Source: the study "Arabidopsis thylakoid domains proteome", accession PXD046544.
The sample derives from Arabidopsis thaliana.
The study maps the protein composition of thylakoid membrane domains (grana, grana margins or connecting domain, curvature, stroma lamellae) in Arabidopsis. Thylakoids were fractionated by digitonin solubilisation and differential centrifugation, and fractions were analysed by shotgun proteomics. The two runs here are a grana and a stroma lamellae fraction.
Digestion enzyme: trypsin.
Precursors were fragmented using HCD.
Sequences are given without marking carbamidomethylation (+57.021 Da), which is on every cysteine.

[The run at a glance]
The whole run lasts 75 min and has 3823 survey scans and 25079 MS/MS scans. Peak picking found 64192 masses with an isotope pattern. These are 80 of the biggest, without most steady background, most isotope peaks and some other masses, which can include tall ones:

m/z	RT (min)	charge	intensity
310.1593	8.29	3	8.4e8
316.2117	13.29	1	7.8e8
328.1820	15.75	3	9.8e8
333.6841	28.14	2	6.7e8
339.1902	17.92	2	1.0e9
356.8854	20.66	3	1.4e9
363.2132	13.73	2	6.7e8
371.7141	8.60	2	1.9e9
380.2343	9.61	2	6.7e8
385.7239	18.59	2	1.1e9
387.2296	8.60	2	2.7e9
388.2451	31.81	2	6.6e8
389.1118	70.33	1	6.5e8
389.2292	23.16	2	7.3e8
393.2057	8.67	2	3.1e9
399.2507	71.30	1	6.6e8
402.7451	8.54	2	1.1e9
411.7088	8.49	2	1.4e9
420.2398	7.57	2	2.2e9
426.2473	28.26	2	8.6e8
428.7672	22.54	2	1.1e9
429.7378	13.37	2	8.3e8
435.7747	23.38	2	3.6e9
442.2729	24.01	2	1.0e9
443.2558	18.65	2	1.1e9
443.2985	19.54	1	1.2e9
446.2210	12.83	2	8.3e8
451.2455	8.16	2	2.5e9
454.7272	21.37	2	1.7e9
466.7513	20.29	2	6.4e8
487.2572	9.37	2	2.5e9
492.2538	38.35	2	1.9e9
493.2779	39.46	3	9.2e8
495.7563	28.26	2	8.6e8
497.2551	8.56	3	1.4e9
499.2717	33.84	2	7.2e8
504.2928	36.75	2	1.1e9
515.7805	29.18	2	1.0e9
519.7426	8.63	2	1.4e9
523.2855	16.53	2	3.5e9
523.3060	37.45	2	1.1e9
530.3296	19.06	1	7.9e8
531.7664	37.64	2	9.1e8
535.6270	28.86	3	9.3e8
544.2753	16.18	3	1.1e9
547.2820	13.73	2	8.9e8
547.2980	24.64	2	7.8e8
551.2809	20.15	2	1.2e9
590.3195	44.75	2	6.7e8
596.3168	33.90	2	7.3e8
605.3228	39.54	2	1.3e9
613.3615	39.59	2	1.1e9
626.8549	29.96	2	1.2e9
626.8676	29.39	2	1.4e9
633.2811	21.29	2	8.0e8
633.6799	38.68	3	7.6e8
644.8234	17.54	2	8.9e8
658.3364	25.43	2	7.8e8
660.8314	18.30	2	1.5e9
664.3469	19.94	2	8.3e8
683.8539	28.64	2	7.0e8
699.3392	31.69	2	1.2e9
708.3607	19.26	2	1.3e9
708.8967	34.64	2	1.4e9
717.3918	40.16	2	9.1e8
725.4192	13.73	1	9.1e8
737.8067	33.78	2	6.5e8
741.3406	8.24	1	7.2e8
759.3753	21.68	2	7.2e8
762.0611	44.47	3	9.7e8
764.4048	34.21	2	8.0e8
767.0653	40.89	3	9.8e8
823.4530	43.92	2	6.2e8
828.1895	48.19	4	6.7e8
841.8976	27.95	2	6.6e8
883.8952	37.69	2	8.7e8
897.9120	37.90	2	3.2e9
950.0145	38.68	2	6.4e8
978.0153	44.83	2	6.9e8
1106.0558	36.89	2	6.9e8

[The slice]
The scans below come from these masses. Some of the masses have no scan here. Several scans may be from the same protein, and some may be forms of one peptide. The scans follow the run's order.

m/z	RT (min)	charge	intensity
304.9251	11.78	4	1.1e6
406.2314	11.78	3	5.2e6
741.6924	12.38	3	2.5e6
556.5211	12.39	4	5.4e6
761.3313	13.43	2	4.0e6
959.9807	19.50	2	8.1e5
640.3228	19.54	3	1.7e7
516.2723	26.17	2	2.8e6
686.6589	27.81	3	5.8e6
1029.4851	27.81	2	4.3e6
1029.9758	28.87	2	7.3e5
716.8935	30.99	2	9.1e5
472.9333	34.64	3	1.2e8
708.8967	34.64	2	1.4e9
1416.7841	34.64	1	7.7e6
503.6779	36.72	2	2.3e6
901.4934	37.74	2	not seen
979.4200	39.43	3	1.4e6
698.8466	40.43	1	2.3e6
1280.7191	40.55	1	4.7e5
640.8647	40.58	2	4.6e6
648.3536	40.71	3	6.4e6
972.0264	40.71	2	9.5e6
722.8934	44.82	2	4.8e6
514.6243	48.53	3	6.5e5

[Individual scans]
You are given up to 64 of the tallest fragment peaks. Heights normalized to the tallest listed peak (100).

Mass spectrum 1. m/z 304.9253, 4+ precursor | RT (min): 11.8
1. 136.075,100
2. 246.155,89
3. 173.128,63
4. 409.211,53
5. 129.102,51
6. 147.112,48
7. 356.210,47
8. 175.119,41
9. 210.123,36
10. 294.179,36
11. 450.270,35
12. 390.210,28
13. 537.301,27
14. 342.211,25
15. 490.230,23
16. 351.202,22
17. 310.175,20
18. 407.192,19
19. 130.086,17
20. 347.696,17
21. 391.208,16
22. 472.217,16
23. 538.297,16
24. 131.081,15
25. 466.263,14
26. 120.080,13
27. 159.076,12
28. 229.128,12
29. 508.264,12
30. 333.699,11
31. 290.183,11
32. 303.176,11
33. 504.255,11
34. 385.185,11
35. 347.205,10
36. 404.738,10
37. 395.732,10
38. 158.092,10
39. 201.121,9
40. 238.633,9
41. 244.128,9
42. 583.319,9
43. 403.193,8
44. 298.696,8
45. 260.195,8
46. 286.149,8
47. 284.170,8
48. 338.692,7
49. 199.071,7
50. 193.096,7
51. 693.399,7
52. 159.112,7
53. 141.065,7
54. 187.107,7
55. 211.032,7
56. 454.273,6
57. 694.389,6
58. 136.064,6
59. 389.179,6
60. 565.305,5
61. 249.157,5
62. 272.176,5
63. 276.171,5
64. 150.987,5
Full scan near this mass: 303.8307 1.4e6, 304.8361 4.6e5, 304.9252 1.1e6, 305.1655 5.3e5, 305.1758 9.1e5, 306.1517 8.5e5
ID: KERPLSPYAR
Match probability: 90%
Source protein: Protein TIC 62, chloroplastic (TIC62, Q8H0U5)
Marked peaks: imm Y (136.08); y1-NH3 (158.09); y1 (175.12); y2-NH3 (229.13); y2 (246.16); b6-H2O++ (347.21); b6-NH3++ (347.70); b6++ (356.21); y3-H2O (391.21); b7-H2O++ (395.73); b7++ (404.74); b6-H2O (693.40); b6-NH3 (694.39)

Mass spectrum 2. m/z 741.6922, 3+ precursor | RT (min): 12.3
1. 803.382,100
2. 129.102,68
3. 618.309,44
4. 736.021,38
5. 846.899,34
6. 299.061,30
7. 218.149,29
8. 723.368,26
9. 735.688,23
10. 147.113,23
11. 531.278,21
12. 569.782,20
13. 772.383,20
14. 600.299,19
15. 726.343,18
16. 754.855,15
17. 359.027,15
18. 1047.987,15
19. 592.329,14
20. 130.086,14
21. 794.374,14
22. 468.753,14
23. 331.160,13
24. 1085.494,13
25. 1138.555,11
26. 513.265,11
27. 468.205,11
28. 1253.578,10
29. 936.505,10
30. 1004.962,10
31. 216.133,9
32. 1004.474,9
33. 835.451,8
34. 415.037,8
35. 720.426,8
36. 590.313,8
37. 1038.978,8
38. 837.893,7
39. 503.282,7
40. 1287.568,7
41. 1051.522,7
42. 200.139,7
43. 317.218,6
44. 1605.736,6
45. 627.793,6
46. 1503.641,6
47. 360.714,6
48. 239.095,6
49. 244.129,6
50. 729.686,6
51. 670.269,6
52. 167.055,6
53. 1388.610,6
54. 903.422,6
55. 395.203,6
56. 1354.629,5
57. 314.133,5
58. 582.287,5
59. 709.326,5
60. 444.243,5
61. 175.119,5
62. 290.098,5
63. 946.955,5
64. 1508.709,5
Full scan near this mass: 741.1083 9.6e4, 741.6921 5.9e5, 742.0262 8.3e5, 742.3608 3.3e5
ID: KSDSLSPGPTDSDTDKSSTVAK
Match probability: 99%
Source protein: Protein TIC 62, chloroplastic (TIC62, Q8H0U5)
Marked peaks: y1-H2O (129.10); y1-NH3 (130.09); y1 (147.11); y2-H2O (200.14); b2 (216.13); y2 (218.15); int(DK) (244.13); int(SDS) (290.10); b3-NH3 (314.13); y3 (317.22); b3 (331.16); y7++ (360.71); int(PGPTD) (468.21); y9++ (468.75); a5 (503.28); b5-H2O (513.27); b5 (531.28); y11++ (569.78); a6 (590.31); y6 (592.33); b6-H2O (600.30); b6 (618.31); y7 (720.43); y14++ (726.34); parent-H2O+++ (735.69); parent-NH3+++ (736.02); y15++ (754.86); b8 (772.38); y16-H2O++ (794.37); y16++ (803.38); y8 (835.45); y17-H2O++ (837.89); y17++ (846.90); y9 (936.51); y19++ (946.96); y20++ (1004.47); b21++ (1038.98); y21++ (1047.99); y10 (1051.52); b11 (1085.49); y11 (1138.56); y12 (1253.58); b13 (1287.57); y13 (1354.63); b14 (1388.61); b15 (1503.64); y15 (1508.71)

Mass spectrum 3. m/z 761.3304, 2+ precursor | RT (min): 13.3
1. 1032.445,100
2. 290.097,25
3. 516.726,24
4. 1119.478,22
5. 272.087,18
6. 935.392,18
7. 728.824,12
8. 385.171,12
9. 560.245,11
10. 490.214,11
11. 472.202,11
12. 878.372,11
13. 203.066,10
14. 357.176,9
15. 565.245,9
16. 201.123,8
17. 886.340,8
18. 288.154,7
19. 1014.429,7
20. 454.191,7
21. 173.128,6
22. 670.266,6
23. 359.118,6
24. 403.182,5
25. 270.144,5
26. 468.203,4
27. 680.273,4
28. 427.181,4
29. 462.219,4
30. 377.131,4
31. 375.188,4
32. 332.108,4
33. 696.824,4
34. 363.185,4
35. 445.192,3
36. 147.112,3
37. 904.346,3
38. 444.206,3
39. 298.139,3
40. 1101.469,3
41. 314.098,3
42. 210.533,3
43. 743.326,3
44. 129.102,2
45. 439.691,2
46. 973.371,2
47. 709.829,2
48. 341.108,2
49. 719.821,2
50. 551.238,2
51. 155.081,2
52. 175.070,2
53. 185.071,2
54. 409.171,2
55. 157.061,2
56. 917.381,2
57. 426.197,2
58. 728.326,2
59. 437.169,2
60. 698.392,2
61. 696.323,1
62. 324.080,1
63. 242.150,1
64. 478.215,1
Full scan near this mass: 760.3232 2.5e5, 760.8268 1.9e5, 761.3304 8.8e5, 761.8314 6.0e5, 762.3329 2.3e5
ID: SDSLSPGPTDSDTDK
Match probability: 99%
Source protein: Protein TIC 62, chloroplastic (TIC62, Q8H0U5)
Marked peaks: y1-H2O (129.10); y1 (147.11); int(PG) (155.08); int(SL-CO) (173.13); a2 (175.07); int(SL) (201.12); b2 (203.07); int(SLS-H2O) (270.14); b3-H2O (272.09); int(SLS) (288.15); b3 (290.10); int(DTD-H2O) (314.10); int(DTD) (332.11); y3 (363.19); a4 (375.19); b4-H2O (385.17); b4 (403.18); y8++ (439.69); a5 (462.22); y9++ (468.20); b5-H2O (472.20); y4 (478.22); b5 (490.21); y10++ (516.73); y11-H2O++ (551.24); y11++ (560.25); y5 (565.25); y6 (680.27); y8 (878.37); y9-H2O (917.38); y9 (935.39); y10-H2O (1014.43); y10 (1032.45); y11-H2O (1101.47); y11 (1119.48)

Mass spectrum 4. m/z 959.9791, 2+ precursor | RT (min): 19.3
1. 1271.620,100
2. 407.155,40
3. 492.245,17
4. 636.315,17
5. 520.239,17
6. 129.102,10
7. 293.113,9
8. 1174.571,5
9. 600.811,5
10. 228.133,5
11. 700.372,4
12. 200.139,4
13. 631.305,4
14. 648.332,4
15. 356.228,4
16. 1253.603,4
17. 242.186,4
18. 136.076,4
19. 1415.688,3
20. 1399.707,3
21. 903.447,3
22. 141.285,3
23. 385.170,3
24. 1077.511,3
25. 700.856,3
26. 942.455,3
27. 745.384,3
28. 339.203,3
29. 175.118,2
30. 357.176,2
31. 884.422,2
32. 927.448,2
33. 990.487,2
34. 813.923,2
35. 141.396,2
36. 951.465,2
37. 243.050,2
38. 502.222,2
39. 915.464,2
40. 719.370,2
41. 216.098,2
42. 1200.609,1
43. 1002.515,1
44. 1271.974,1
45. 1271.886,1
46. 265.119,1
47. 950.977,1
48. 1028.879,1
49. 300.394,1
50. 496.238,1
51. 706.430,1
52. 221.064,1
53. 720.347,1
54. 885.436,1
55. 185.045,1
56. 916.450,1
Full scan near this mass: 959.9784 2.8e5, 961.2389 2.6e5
ID: YENLKPPSSPSPTASSTR
Match probability: 99%
Source protein: Protein TIC 62, chloroplastic (TIC62, Q8H0U5)
Marked peaks: imm Y (136.08); y1 (175.12); int(NL-CO) (200.14); int(NL) (228.13); int(LK) (242.19); a2 (265.12); b2 (293.11); int(NLK) (356.23); int(ENL) (357.18); b3 (407.16); a4 (492.25); b4-H2O (502.22); b4 (520.24); b5-NH3 (631.31); y13++ (636.32); b5 (648.33); y14++ (700.37); y7 (719.37); b6 (745.38); y16++ (813.92); y9-H2O (885.44); y9 (903.45); parent-H2O++ (950.98); parent-NH3++ (951.47); y10 (990.49); y11 (1077.51); y12 (1174.57); b11 (1200.61); y13-H2O (1253.60); y13 (1271.62); y14 (1399.71)

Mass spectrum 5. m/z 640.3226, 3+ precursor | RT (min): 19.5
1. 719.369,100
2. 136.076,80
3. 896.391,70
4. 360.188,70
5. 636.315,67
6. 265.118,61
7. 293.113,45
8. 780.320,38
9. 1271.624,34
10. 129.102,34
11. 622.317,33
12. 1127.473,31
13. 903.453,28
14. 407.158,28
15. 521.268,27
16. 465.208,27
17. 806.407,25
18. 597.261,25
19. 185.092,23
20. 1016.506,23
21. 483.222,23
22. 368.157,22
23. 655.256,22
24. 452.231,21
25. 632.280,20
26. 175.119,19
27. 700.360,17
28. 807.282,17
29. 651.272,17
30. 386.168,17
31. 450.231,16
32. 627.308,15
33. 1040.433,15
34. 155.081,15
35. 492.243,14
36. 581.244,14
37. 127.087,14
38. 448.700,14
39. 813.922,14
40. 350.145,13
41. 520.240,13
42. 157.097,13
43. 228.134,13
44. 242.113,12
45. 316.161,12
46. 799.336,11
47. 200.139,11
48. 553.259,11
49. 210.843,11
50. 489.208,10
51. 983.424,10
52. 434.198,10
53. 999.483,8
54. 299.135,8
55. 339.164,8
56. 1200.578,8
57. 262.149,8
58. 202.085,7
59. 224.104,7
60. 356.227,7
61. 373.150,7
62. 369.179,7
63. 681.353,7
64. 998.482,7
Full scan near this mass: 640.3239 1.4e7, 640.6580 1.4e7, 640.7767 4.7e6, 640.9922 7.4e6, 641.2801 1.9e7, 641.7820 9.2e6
Same neutral mass as scan 4, in a different charge state and at about the same time. The peaks in common include scan 4's b4, y1, y7, y9, y13, y13++, y14++ and y16++.
ID: YENLKPPSSPSPTASSTR
Match probability: 99%
Source protein: Protein TIC 62, chloroplastic (TIC62, Q8H0U5)
Marked peaks: imm Y (136.08); int(PS-CO) (157.10); y1 (175.12); int(PS) (185.09); int(NL-CO) (200.14); int(NL) (228.13); a2 (265.12); b2 (293.11); b5-NH3++ (316.16); int(NLK) (356.23); y7++ (360.19); int(PPSS) (369.18); b3 (407.16); y4 (450.23); y9++ (452.23); a4 (492.24); b4 (520.24); y5 (521.27); int(PPSSPS) (553.26); y6 (622.32); y13-H2O++ (627.31); y13++ (636.32); y14++ (700.36); y7 (719.37); y8 (806.41); y16++ (813.92); y9 (903.45); b9-NH3 (999.48); b9 (1016.51); y13 (1271.62)

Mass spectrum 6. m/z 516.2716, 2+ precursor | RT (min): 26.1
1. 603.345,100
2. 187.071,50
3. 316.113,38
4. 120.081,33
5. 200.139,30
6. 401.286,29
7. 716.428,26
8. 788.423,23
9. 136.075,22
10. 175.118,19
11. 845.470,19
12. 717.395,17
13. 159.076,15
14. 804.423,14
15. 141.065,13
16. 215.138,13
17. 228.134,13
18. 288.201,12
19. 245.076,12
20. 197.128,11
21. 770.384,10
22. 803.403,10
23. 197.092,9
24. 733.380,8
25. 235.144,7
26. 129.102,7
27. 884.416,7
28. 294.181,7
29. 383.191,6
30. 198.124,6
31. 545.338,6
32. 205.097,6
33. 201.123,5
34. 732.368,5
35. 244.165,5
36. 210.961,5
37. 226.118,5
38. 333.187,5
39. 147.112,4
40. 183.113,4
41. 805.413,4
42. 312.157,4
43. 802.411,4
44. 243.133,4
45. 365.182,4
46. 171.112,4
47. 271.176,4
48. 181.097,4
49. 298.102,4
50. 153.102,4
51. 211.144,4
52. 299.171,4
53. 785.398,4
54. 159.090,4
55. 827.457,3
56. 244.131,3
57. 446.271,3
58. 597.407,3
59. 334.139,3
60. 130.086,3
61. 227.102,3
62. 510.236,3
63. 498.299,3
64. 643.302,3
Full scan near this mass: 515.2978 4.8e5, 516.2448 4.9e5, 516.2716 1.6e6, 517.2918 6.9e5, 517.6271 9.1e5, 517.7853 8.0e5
ID: ADEISN(+0.98)IIR
Match probability: 95%
Source protein: ATP synthase subunit alpha, chloroplastic (atpA, P56757)
Marked peaks: a2 (159.08); y1 (175.12); int(IS-H2O) (183.11); b2 (187.07); int(IS) (201.12); int(EI-CO) (215.14); int(EI) (243.13); int(DE) (245.08); y2-NH3 (271.18); y2 (288.20); b3-H2O (298.10); b3 (316.11); y3 (401.29); y4-H2O (498.30); y5 (603.35); y6 (716.43); y7-H2O (827.46); y7 (845.47)

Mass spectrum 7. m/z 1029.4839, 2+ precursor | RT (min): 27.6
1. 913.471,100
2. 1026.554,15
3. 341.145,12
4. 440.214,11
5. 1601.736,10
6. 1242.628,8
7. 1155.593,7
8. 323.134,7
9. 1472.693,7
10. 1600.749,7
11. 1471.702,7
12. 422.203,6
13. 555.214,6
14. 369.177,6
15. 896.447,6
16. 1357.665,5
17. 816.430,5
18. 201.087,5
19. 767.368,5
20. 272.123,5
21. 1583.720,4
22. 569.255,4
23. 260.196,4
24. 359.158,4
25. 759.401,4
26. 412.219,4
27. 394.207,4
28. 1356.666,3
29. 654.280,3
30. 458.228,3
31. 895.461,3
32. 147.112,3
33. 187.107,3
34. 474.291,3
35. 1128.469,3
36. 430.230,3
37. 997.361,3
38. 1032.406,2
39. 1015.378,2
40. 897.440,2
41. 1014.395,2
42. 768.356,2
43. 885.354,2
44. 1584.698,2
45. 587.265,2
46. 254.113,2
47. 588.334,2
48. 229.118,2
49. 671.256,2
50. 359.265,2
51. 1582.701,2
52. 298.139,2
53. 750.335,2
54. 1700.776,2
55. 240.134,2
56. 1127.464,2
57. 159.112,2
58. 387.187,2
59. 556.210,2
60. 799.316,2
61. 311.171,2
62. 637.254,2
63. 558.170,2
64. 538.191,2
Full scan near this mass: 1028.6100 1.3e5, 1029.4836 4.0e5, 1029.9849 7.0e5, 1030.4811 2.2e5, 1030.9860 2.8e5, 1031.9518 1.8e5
ID: EAASVEDNSELPGGNNDVLK
Match probability: 99%
Source protein: Protein TIC 62, chloroplastic (TIC62, Q8H0U5)
Marked peaks: y1 (147.11); int(SV-CO) (159.11); int(SV) (187.11); b2 (201.09); int(VE) (229.12); b3-H2O (254.11); y2 (260.20); b3 (272.12); b4-H2O (341.15); b4 (359.16); y3 (359.27); int(ASVE) (387.19); a5 (430.23); b5-H2O (440.21); b5 (458.23); y4 (474.29); int(PGGNND) (555.21); b6-H2O (569.26); b6 (587.27); y5 (588.33); y7 (759.40); b8-NH3 (799.32); b9-H2O (885.35); y9-H2O (895.46); y9-NH3 (896.45); y9 (913.47); b10-H2O (1014.40); b10-NH3 (1015.38); y10 (1026.55); b10 (1032.41); b11-NH3 (1128.47); y11 (1155.59); y12 (1242.63); y13 (1356.67); y13 isotope (1357.67); y14 (1471.70); y14 isotope (1472.69); y15-NH3 (1583.72); y15 (1600.75)

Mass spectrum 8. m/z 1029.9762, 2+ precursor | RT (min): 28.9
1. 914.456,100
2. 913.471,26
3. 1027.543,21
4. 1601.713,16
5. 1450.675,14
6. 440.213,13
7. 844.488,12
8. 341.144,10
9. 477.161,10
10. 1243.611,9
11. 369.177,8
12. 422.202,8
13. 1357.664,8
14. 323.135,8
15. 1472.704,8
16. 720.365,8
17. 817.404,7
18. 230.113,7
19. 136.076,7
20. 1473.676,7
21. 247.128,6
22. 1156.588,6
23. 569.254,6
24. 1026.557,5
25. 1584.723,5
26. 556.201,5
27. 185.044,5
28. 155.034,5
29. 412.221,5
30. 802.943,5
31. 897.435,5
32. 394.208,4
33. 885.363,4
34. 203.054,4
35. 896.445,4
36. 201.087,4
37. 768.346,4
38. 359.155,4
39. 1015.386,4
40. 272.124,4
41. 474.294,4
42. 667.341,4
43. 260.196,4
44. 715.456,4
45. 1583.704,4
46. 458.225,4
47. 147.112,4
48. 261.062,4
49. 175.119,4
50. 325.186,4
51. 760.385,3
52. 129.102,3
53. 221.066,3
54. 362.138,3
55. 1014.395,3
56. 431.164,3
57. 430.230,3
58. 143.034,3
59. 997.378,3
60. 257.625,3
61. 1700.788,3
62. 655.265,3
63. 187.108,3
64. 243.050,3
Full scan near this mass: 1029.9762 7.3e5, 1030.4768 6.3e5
Against scan 7, the neutral mass is about 0.98 Da heavier. The peaks in common include that scan's b2, b3, b4, b5, y1, y2 and y4. Shifted by that mass: that scan's y7 to 760.39, y9 to 914.46, y10 to 1027.54, y11 to 1156.59, y12 to 1243.61.
ID: EAASVEDNSELPGGNN(+0.98)DVLK
Match probability: 55%
Not ruled out: EAASVEDNSELPGGN(+0.98)NDVLK - 40%
Source protein: Protein TIC 62, chloroplastic (TIC62, Q8H0U5)
Marked peaks under the best match: y1-H2O (129.10); y1 (147.11); int(SV) (187.11); b2 (201.09); int(AAS) (230.11); y2 (260.20); b3 (272.12); int(LPGG) (325.19); b4-H2O (341.14); b4 (359.16); a5 (430.23); b5-H2O (440.21); b5 (458.23); y4 (474.29); int(PGGNN(+0.98)D) (556.20); b6-H2O (569.25); y7 (760.39); y8 (817.40); b9-H2O (885.36); y9-H2O (896.45); y9-NH3 (897.44); y9 (914.46); b10-H2O (1014.40); b10-NH3 (1015.39); y10 (1027.54); y11 (1156.59); y12 (1243.61); y13 (1357.66); y14 (1472.70); y15-H2O (1583.70); y15-NH3 (1584.72); y15 (1601.71); y16 (1700.79)

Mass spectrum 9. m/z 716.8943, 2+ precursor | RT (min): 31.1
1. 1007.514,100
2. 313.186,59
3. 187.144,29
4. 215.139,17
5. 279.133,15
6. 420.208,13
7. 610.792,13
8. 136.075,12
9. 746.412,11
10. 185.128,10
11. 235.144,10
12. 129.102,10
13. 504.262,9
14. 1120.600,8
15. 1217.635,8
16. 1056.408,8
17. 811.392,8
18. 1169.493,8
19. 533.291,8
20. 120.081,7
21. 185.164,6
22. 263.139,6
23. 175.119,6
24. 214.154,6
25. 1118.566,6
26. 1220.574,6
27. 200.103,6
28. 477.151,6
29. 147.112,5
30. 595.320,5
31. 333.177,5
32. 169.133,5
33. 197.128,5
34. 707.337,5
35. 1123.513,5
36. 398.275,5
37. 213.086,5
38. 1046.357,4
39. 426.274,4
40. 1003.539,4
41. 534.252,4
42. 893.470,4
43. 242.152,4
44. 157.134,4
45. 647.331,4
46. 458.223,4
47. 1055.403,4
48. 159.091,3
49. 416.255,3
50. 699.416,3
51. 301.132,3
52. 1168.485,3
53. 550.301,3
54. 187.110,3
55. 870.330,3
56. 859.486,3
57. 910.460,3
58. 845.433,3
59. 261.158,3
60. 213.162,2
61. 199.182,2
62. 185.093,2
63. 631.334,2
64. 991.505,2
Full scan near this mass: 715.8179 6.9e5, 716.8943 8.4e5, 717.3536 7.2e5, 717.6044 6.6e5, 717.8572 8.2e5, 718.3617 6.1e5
ID: none found

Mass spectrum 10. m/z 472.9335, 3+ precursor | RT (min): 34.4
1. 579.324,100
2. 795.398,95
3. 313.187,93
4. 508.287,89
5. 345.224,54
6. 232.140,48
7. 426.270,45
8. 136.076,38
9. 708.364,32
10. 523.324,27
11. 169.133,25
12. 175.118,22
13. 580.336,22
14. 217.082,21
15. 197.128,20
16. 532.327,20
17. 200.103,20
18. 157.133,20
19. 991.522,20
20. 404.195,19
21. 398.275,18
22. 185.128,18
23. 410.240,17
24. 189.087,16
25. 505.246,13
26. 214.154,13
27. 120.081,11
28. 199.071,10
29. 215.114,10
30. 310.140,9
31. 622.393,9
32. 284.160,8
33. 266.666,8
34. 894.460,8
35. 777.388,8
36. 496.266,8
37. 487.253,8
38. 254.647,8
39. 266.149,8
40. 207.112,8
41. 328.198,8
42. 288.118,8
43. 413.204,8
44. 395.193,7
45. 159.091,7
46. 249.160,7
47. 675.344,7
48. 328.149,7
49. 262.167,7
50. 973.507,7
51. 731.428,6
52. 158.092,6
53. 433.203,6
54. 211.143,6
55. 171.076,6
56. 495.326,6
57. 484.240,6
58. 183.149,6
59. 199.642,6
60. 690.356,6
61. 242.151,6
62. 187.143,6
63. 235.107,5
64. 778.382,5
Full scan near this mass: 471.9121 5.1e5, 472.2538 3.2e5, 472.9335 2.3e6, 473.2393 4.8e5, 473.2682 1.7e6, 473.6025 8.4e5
ID: IAQIPVSEAYLGR
Match probability: 99%
Source protein: ATP synthase subunit alpha, chloroplastic (atpA, P56757)
Marked peaks: imm Y (136.08); a2 (157.13); y1-NH3 (158.09); int(PV-CO) (169.13); y1 (175.12); int(IP-CO) (183.15); b2 (185.13); int(SE-CO) (189.09); int(PV) (197.13); int(SE-H2O) (199.07); int(AQ) (200.10); int(AY-CO) (207.11); int(IP) (211.14); int(QI-CO) (214.15); y2-NH3 (215.11); int(SE) (217.08); y2 (232.14); int(AY) (235.11); int(QI) (242.15); y4++ (254.65); int(PVS-H2O) (266.15); int(PVS) (284.16); int(SEA) (288.12); b3 (313.19); y3-NH3 (328.20); y3 (345.22); a4 (398.28); int(AQIP) (410.24); int(PVSE) (413.20); b4 (426.27); int(PVSEA) (484.24); y9-H2O++ (487.25); a5 (495.33); y9++ (496.27); y4 (508.29); b5 (523.32); y5 (579.32); b6 (622.39); y6-H2O (690.36); y6 (708.36); y7-H2O (777.39); y7 (795.40); y8 (894.46); y9-H2O (973.51); y9 (991.52)

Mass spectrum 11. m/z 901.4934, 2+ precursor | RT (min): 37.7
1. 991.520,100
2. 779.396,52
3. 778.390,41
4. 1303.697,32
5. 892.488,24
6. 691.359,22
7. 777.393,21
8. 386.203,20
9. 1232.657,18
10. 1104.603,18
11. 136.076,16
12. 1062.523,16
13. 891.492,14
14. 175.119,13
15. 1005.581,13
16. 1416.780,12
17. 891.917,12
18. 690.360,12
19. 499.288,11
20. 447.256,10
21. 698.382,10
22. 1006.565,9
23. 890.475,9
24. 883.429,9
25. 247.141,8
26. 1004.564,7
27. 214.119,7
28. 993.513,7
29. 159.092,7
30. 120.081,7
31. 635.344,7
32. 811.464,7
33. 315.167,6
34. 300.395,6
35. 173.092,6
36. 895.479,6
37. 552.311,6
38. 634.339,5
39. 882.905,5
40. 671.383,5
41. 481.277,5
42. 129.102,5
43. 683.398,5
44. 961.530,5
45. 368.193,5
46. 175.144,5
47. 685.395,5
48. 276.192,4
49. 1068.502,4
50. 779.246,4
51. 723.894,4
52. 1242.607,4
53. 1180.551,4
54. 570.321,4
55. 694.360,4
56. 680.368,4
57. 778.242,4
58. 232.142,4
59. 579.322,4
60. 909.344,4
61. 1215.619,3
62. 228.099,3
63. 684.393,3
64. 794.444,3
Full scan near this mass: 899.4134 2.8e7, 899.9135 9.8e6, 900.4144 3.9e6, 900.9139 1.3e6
Relative to scan 10, the neutral mass is about 385.19 Da heavier. Shared peaks include that scan's y1, y2, y5 and y9. Moved by the same mass: that scan's b2 to 570.32 (b6 here), b3 to 698.38 (b7 here), b4 to 811.46 (b8 here).
ID: ATGK(+27.99)IAQIPVSEAYLGR
Match probability: 80%
Not ruled out: (+27.99)-ATGKIAQIPVSEAYLGR - 5%; none of these - 15%
Source protein: ATP synthase subunit alpha, chloroplastic (atpA, P56757)
Marked peaks under the best match: imm Y (136.08); b2 (173.09); y1 (175.12); int(GK(+27.99)) (214.12); y2 (232.14); int(TGK(+27.99)) (315.17); b4-H2O (368.19); b4 (386.20); b5-H2O (481.28); b5 (499.29); b6-H2O (552.31); b6 (570.32); y5 (579.32); b7-H2O (680.37); y6-H2O (690.36); b7 (698.38); y7-H2O (777.39); b8-NH3 (794.44); b8 (811.46); b9-NH3 (891.49); parent-H2O++ (892.49); y9 (991.52); y10 (1104.60); y11-NH3 (1215.62); y11 (1232.66); y12 (1303.70); y13 (1416.78)

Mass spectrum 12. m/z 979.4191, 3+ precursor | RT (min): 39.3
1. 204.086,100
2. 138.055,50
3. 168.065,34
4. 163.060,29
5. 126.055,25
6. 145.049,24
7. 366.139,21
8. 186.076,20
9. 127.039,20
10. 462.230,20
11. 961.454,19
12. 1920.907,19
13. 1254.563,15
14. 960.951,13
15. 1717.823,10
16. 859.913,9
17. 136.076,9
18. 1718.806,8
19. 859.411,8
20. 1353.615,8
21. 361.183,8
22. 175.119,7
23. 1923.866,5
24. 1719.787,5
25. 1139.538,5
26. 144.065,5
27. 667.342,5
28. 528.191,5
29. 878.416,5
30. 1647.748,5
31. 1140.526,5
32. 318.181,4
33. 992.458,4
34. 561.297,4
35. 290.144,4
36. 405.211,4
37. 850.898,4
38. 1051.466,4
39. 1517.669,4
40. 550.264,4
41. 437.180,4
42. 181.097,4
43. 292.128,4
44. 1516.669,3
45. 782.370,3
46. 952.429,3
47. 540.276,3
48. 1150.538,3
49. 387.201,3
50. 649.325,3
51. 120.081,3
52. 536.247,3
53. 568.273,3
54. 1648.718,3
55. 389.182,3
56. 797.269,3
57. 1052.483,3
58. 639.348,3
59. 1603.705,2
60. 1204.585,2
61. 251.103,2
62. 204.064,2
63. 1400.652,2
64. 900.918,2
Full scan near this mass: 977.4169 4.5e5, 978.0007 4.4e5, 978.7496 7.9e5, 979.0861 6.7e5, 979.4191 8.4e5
ID: FGLSYVDFNN(+1216.42)VTADR with an M+2 precursor
Match probability: 90%
Source protein: Myrosinase 2 (TGG2, Q9C5C2)
Marked peaks: imm F (120.08); imm Y (136.08); HexNAc fragment (138.06); HexNAc fragment (144.07); HexNAc-2H2O (168.07); y1 (175.12); y3++ (181.10); HexNAc-H2O (186.08); HexNAc (204.09); int(SY) (251.10); y2 (290.14); b3 (318.18); y3 (361.18); HexHexNAc (366.14); b4-H2O (387.20); b4 (405.21); y4 (462.23); Hex2HexNAc (528.19); a5 (540.28); b5-H2O (550.26); y5 (561.30); b5 (568.27); a6 (639.35); b6-H2O (649.33); b6 (667.34); b7 (782.37); Y0++ (859.41); Y0++ isotope (859.91); Y1++ (960.95); Y1++ isotope (961.45); y9 (1051.47); y10 (1150.54); y12 (1400.65); Y0 (1717.82); Y1 (1920.91)

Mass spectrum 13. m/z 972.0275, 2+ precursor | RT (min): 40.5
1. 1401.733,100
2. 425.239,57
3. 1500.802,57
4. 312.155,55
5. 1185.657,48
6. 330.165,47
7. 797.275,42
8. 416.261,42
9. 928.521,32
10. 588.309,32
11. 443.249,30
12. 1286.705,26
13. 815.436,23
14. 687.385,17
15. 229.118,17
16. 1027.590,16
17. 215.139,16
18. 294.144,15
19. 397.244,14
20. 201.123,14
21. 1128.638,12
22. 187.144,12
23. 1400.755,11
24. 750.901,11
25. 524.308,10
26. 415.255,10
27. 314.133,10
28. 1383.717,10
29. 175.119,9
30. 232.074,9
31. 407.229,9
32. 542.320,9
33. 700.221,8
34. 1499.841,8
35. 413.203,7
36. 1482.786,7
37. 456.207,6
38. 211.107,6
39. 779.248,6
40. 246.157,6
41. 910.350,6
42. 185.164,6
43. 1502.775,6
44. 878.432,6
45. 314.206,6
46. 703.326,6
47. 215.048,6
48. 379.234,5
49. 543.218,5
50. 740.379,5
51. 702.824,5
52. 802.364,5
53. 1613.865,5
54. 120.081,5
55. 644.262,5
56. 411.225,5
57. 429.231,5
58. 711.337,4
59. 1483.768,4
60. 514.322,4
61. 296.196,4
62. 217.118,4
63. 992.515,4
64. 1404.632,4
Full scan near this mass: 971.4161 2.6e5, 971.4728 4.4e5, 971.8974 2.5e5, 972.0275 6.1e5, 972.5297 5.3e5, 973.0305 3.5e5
ID: EVTIVN(+0.98)TGTVLQVGDGIAR
Match probability: 99%
Source protein: ATP synthase subunit alpha, chloroplastic (atpA, P56757)
Marked peaks: y1 (175.12); int(TI-CO) (187.14); a2 (201.12); b2-H2O (211.11); int(TI) (215.14); b2 (229.12); y2 (246.16); int(VTI-H2O) (296.20); b3-H2O (312.16); int(VTI) (314.21); b3 (330.17); a4 (415.26); y4 (416.26); b4-H2O (425.24); int(TIVN(+0.98)) (429.23); b4 (443.25); a5 (514.32); b5-H2O (524.31); b5 (542.32); y6 (588.31); b7-H2O (740.38); y15++ (750.90); y8 (815.44); y9 (928.52); y10 (1027.59); y11 (1128.64); y12 (1185.66); y13 (1286.71); y14-H2O (1383.72); y14 (1401.73); y15-H2O (1482.79); y15-NH3 (1483.77); y15 (1500.80)

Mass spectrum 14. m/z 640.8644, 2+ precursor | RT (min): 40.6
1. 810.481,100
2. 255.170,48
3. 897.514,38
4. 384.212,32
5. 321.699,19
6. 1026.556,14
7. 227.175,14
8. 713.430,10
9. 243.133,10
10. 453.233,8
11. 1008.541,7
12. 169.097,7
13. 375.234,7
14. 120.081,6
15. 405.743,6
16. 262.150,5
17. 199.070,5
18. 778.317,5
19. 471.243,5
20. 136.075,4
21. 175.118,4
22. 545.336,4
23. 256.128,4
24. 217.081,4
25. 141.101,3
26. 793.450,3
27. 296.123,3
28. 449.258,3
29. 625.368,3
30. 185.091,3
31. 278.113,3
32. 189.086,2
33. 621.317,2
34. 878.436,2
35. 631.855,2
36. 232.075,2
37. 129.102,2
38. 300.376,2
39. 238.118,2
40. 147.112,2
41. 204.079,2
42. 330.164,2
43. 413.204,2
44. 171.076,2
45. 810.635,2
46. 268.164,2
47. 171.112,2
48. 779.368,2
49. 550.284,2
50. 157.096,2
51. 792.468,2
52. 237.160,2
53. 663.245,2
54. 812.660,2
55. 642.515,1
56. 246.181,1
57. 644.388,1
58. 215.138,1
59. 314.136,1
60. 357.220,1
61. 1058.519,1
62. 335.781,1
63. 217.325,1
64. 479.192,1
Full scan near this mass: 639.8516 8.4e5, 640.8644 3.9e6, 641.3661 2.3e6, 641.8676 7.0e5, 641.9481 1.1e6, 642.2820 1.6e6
ID: (+27.99)-LIESPAPGIISR
Match probability: 85%
Not ruled out: none of these - 15%
Source protein: ATP synthase subunit alpha, chloroplastic (atpA, P56757)
Marked peaks: int(PA-CO) (141.10); int(SP-CO) (157.10); int(PA) (169.10); int(GI) (171.11); y1 (175.12); int(SP) (185.09); int(ES-CO) (189.09); int(ES-H2O) (199.07); int(IE-CO) (215.14); int(ES) (217.08); a2 (227.18); b2-H2O (237.16); int(SPA-H2O) (238.12); int(IE) (243.13); b2 (255.17); int(SPA) (256.13); y2 (262.15); int(PGI) (268.16); int(ESP-H2O) (296.12); int(ESP) (314.14); y6++ (321.70); int(IES) (330.16); y7++ (357.22); y3 (375.23); b3 (384.21); y8++ (405.74); y9++ (449.26); b4-H2O (453.23); b4 (471.24); y5 (545.34); b5-H2O (550.28); b6-H2O (621.32); y6-NH3 (625.37); parent-H2O++ (631.86); y7 (713.43); y8-H2O (792.47); y8-NH3 (793.45); y8 (810.48); y9 (897.51); y10-H2O (1008.54); y10 (1026.56)

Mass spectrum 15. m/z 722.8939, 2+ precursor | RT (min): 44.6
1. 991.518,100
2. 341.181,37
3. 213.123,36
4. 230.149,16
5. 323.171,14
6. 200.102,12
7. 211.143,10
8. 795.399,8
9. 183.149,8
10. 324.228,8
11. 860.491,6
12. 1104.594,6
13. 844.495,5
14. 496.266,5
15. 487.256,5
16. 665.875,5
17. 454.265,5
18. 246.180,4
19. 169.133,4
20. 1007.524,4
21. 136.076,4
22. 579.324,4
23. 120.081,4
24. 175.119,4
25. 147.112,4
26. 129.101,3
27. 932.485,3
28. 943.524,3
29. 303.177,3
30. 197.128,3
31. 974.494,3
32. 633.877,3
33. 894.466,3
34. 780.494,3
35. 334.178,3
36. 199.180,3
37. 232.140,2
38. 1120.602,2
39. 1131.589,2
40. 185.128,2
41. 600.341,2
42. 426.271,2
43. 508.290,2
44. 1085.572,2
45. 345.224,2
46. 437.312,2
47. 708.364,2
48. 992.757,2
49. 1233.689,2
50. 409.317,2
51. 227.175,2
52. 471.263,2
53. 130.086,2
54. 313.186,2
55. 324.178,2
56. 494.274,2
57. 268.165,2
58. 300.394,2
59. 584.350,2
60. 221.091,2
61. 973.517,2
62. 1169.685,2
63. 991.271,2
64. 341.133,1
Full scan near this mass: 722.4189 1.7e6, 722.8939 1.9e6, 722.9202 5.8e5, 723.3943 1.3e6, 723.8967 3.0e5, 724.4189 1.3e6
Against scan 10, this peptide measures about 27.99 Da heavier. Shared peaks include scan 10's y3, y4, y5, y6, y7, y8, y9 and y9++. Shifted by that mass: that scan's b2 to 213.12, b3 to 341.18, b4 to 454.27.
ID: (+27.99)-IAQIPVSEAYLGR
Match probability: 85%
Not ruled out: none of these - 15%
Source protein: ATP synthase subunit alpha, chloroplastic (atpA, P56757)
Marked peaks: imm Y (136.08); int(PV-CO) (169.13); y1 (175.12); int(IP-CO) (183.15); a2 (185.13); int(PV) (197.13); int(AQ) (200.10); int(IP) (211.14); b2 (213.12); y2 (232.14); a3 (313.19); b3-H2O (323.17); int(YLG) (334.18); b3 (341.18); y3 (345.22); a4 (426.27); b4 (454.27); y9-H2O++ (487.26); y9++ (496.27); y4 (508.29); y5 (579.32); y6 (708.36); y7 (795.40); y8 (894.47); y9-H2O (973.52); y9-NH3 (974.49); y9 (991.52); y10 (1104.59)

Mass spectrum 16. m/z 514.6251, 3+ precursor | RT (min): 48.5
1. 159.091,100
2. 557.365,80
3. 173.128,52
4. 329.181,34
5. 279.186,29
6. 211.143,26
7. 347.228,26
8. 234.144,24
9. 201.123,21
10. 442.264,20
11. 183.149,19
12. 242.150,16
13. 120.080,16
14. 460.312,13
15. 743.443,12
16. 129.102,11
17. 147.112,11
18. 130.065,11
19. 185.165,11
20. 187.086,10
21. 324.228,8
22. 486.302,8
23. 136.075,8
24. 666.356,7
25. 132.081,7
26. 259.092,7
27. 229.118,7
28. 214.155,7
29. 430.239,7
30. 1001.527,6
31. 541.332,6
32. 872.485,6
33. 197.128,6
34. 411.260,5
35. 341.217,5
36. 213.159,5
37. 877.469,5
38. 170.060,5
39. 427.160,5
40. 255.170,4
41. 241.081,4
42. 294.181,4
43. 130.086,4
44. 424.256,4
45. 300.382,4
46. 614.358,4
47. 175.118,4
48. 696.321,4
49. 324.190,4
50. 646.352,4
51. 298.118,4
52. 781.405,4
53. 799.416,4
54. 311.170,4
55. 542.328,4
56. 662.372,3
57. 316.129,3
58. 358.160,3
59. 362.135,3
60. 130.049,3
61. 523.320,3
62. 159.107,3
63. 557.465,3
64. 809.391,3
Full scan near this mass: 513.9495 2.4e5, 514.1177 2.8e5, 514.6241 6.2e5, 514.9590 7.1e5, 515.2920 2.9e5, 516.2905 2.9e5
ID: no confident match

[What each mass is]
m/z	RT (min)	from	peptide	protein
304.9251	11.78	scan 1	KERPLSPYAR	TIC62
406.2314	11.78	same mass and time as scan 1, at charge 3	KERPLSPYAR	TIC62
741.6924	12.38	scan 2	KSDSLSPGPTDSDTDKSSTVAK	TIC62
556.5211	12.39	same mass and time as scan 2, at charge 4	KSDSLSPGPTDSDTDKSSTVAK	TIC62
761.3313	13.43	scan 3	SDSLSPGPTDSDTDK	TIC62
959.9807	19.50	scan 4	YENLKPPSSPSPTASSTR	TIC62
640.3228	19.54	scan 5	YENLKPPSSPSPTASSTR	TIC62
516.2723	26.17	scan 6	ADEISN(+0.98)IIR	atpA
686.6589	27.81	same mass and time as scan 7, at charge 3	EAASVEDNSELPGGNNDVLK	TIC62
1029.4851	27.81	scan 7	EAASVEDNSELPGGNNDVLK	TIC62
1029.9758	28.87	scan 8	EAASVEDNSELPGGNN(+0.98)DVLK (site uncertain)	TIC62
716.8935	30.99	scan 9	unknown	-
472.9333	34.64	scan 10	IAQIPVSEAYLGR	atpA
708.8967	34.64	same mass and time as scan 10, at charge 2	IAQIPVSEAYLGR	atpA
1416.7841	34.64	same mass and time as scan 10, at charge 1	IAQIPVSEAYLGR	atpA
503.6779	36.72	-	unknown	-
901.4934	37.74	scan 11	ATGK(+27.99)IAQIPVSEAYLGR (site uncertain)	atpA
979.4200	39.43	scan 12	FGLSYVDFNN(+1216.42)VTADR with an M+2 precursor	TGG2
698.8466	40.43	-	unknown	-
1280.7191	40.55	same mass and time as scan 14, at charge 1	(+27.99)-LIESPAPGIISR	atpA
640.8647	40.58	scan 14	(+27.99)-LIESPAPGIISR	atpA
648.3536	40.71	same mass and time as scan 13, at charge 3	EVTIVN(+0.98)TGTVLQVGDGIAR	atpA
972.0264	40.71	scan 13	EVTIVN(+0.98)TGTVLQVGDGIAR	atpA
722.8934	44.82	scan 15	(+27.99)-IAQIPVSEAYLGR	atpA
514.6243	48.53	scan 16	unknown	-

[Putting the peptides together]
- Scans 1, 2, 3, 4, 5, 7 and 8: 5 peptides of Protein TIC 62, chloroplastic (TIC62, Q8H0U5). These scans cover residues 441-490 and 557-576 of its 641 residues.
- Scans 6, 10, 11, 13, 14 and 15: 5 peptides of ATP synthase subunit alpha, chloroplastic (atpA, P56757). These scans cover residues 6-14, 23-41, 91-107 and 129-140 of its 507 residues.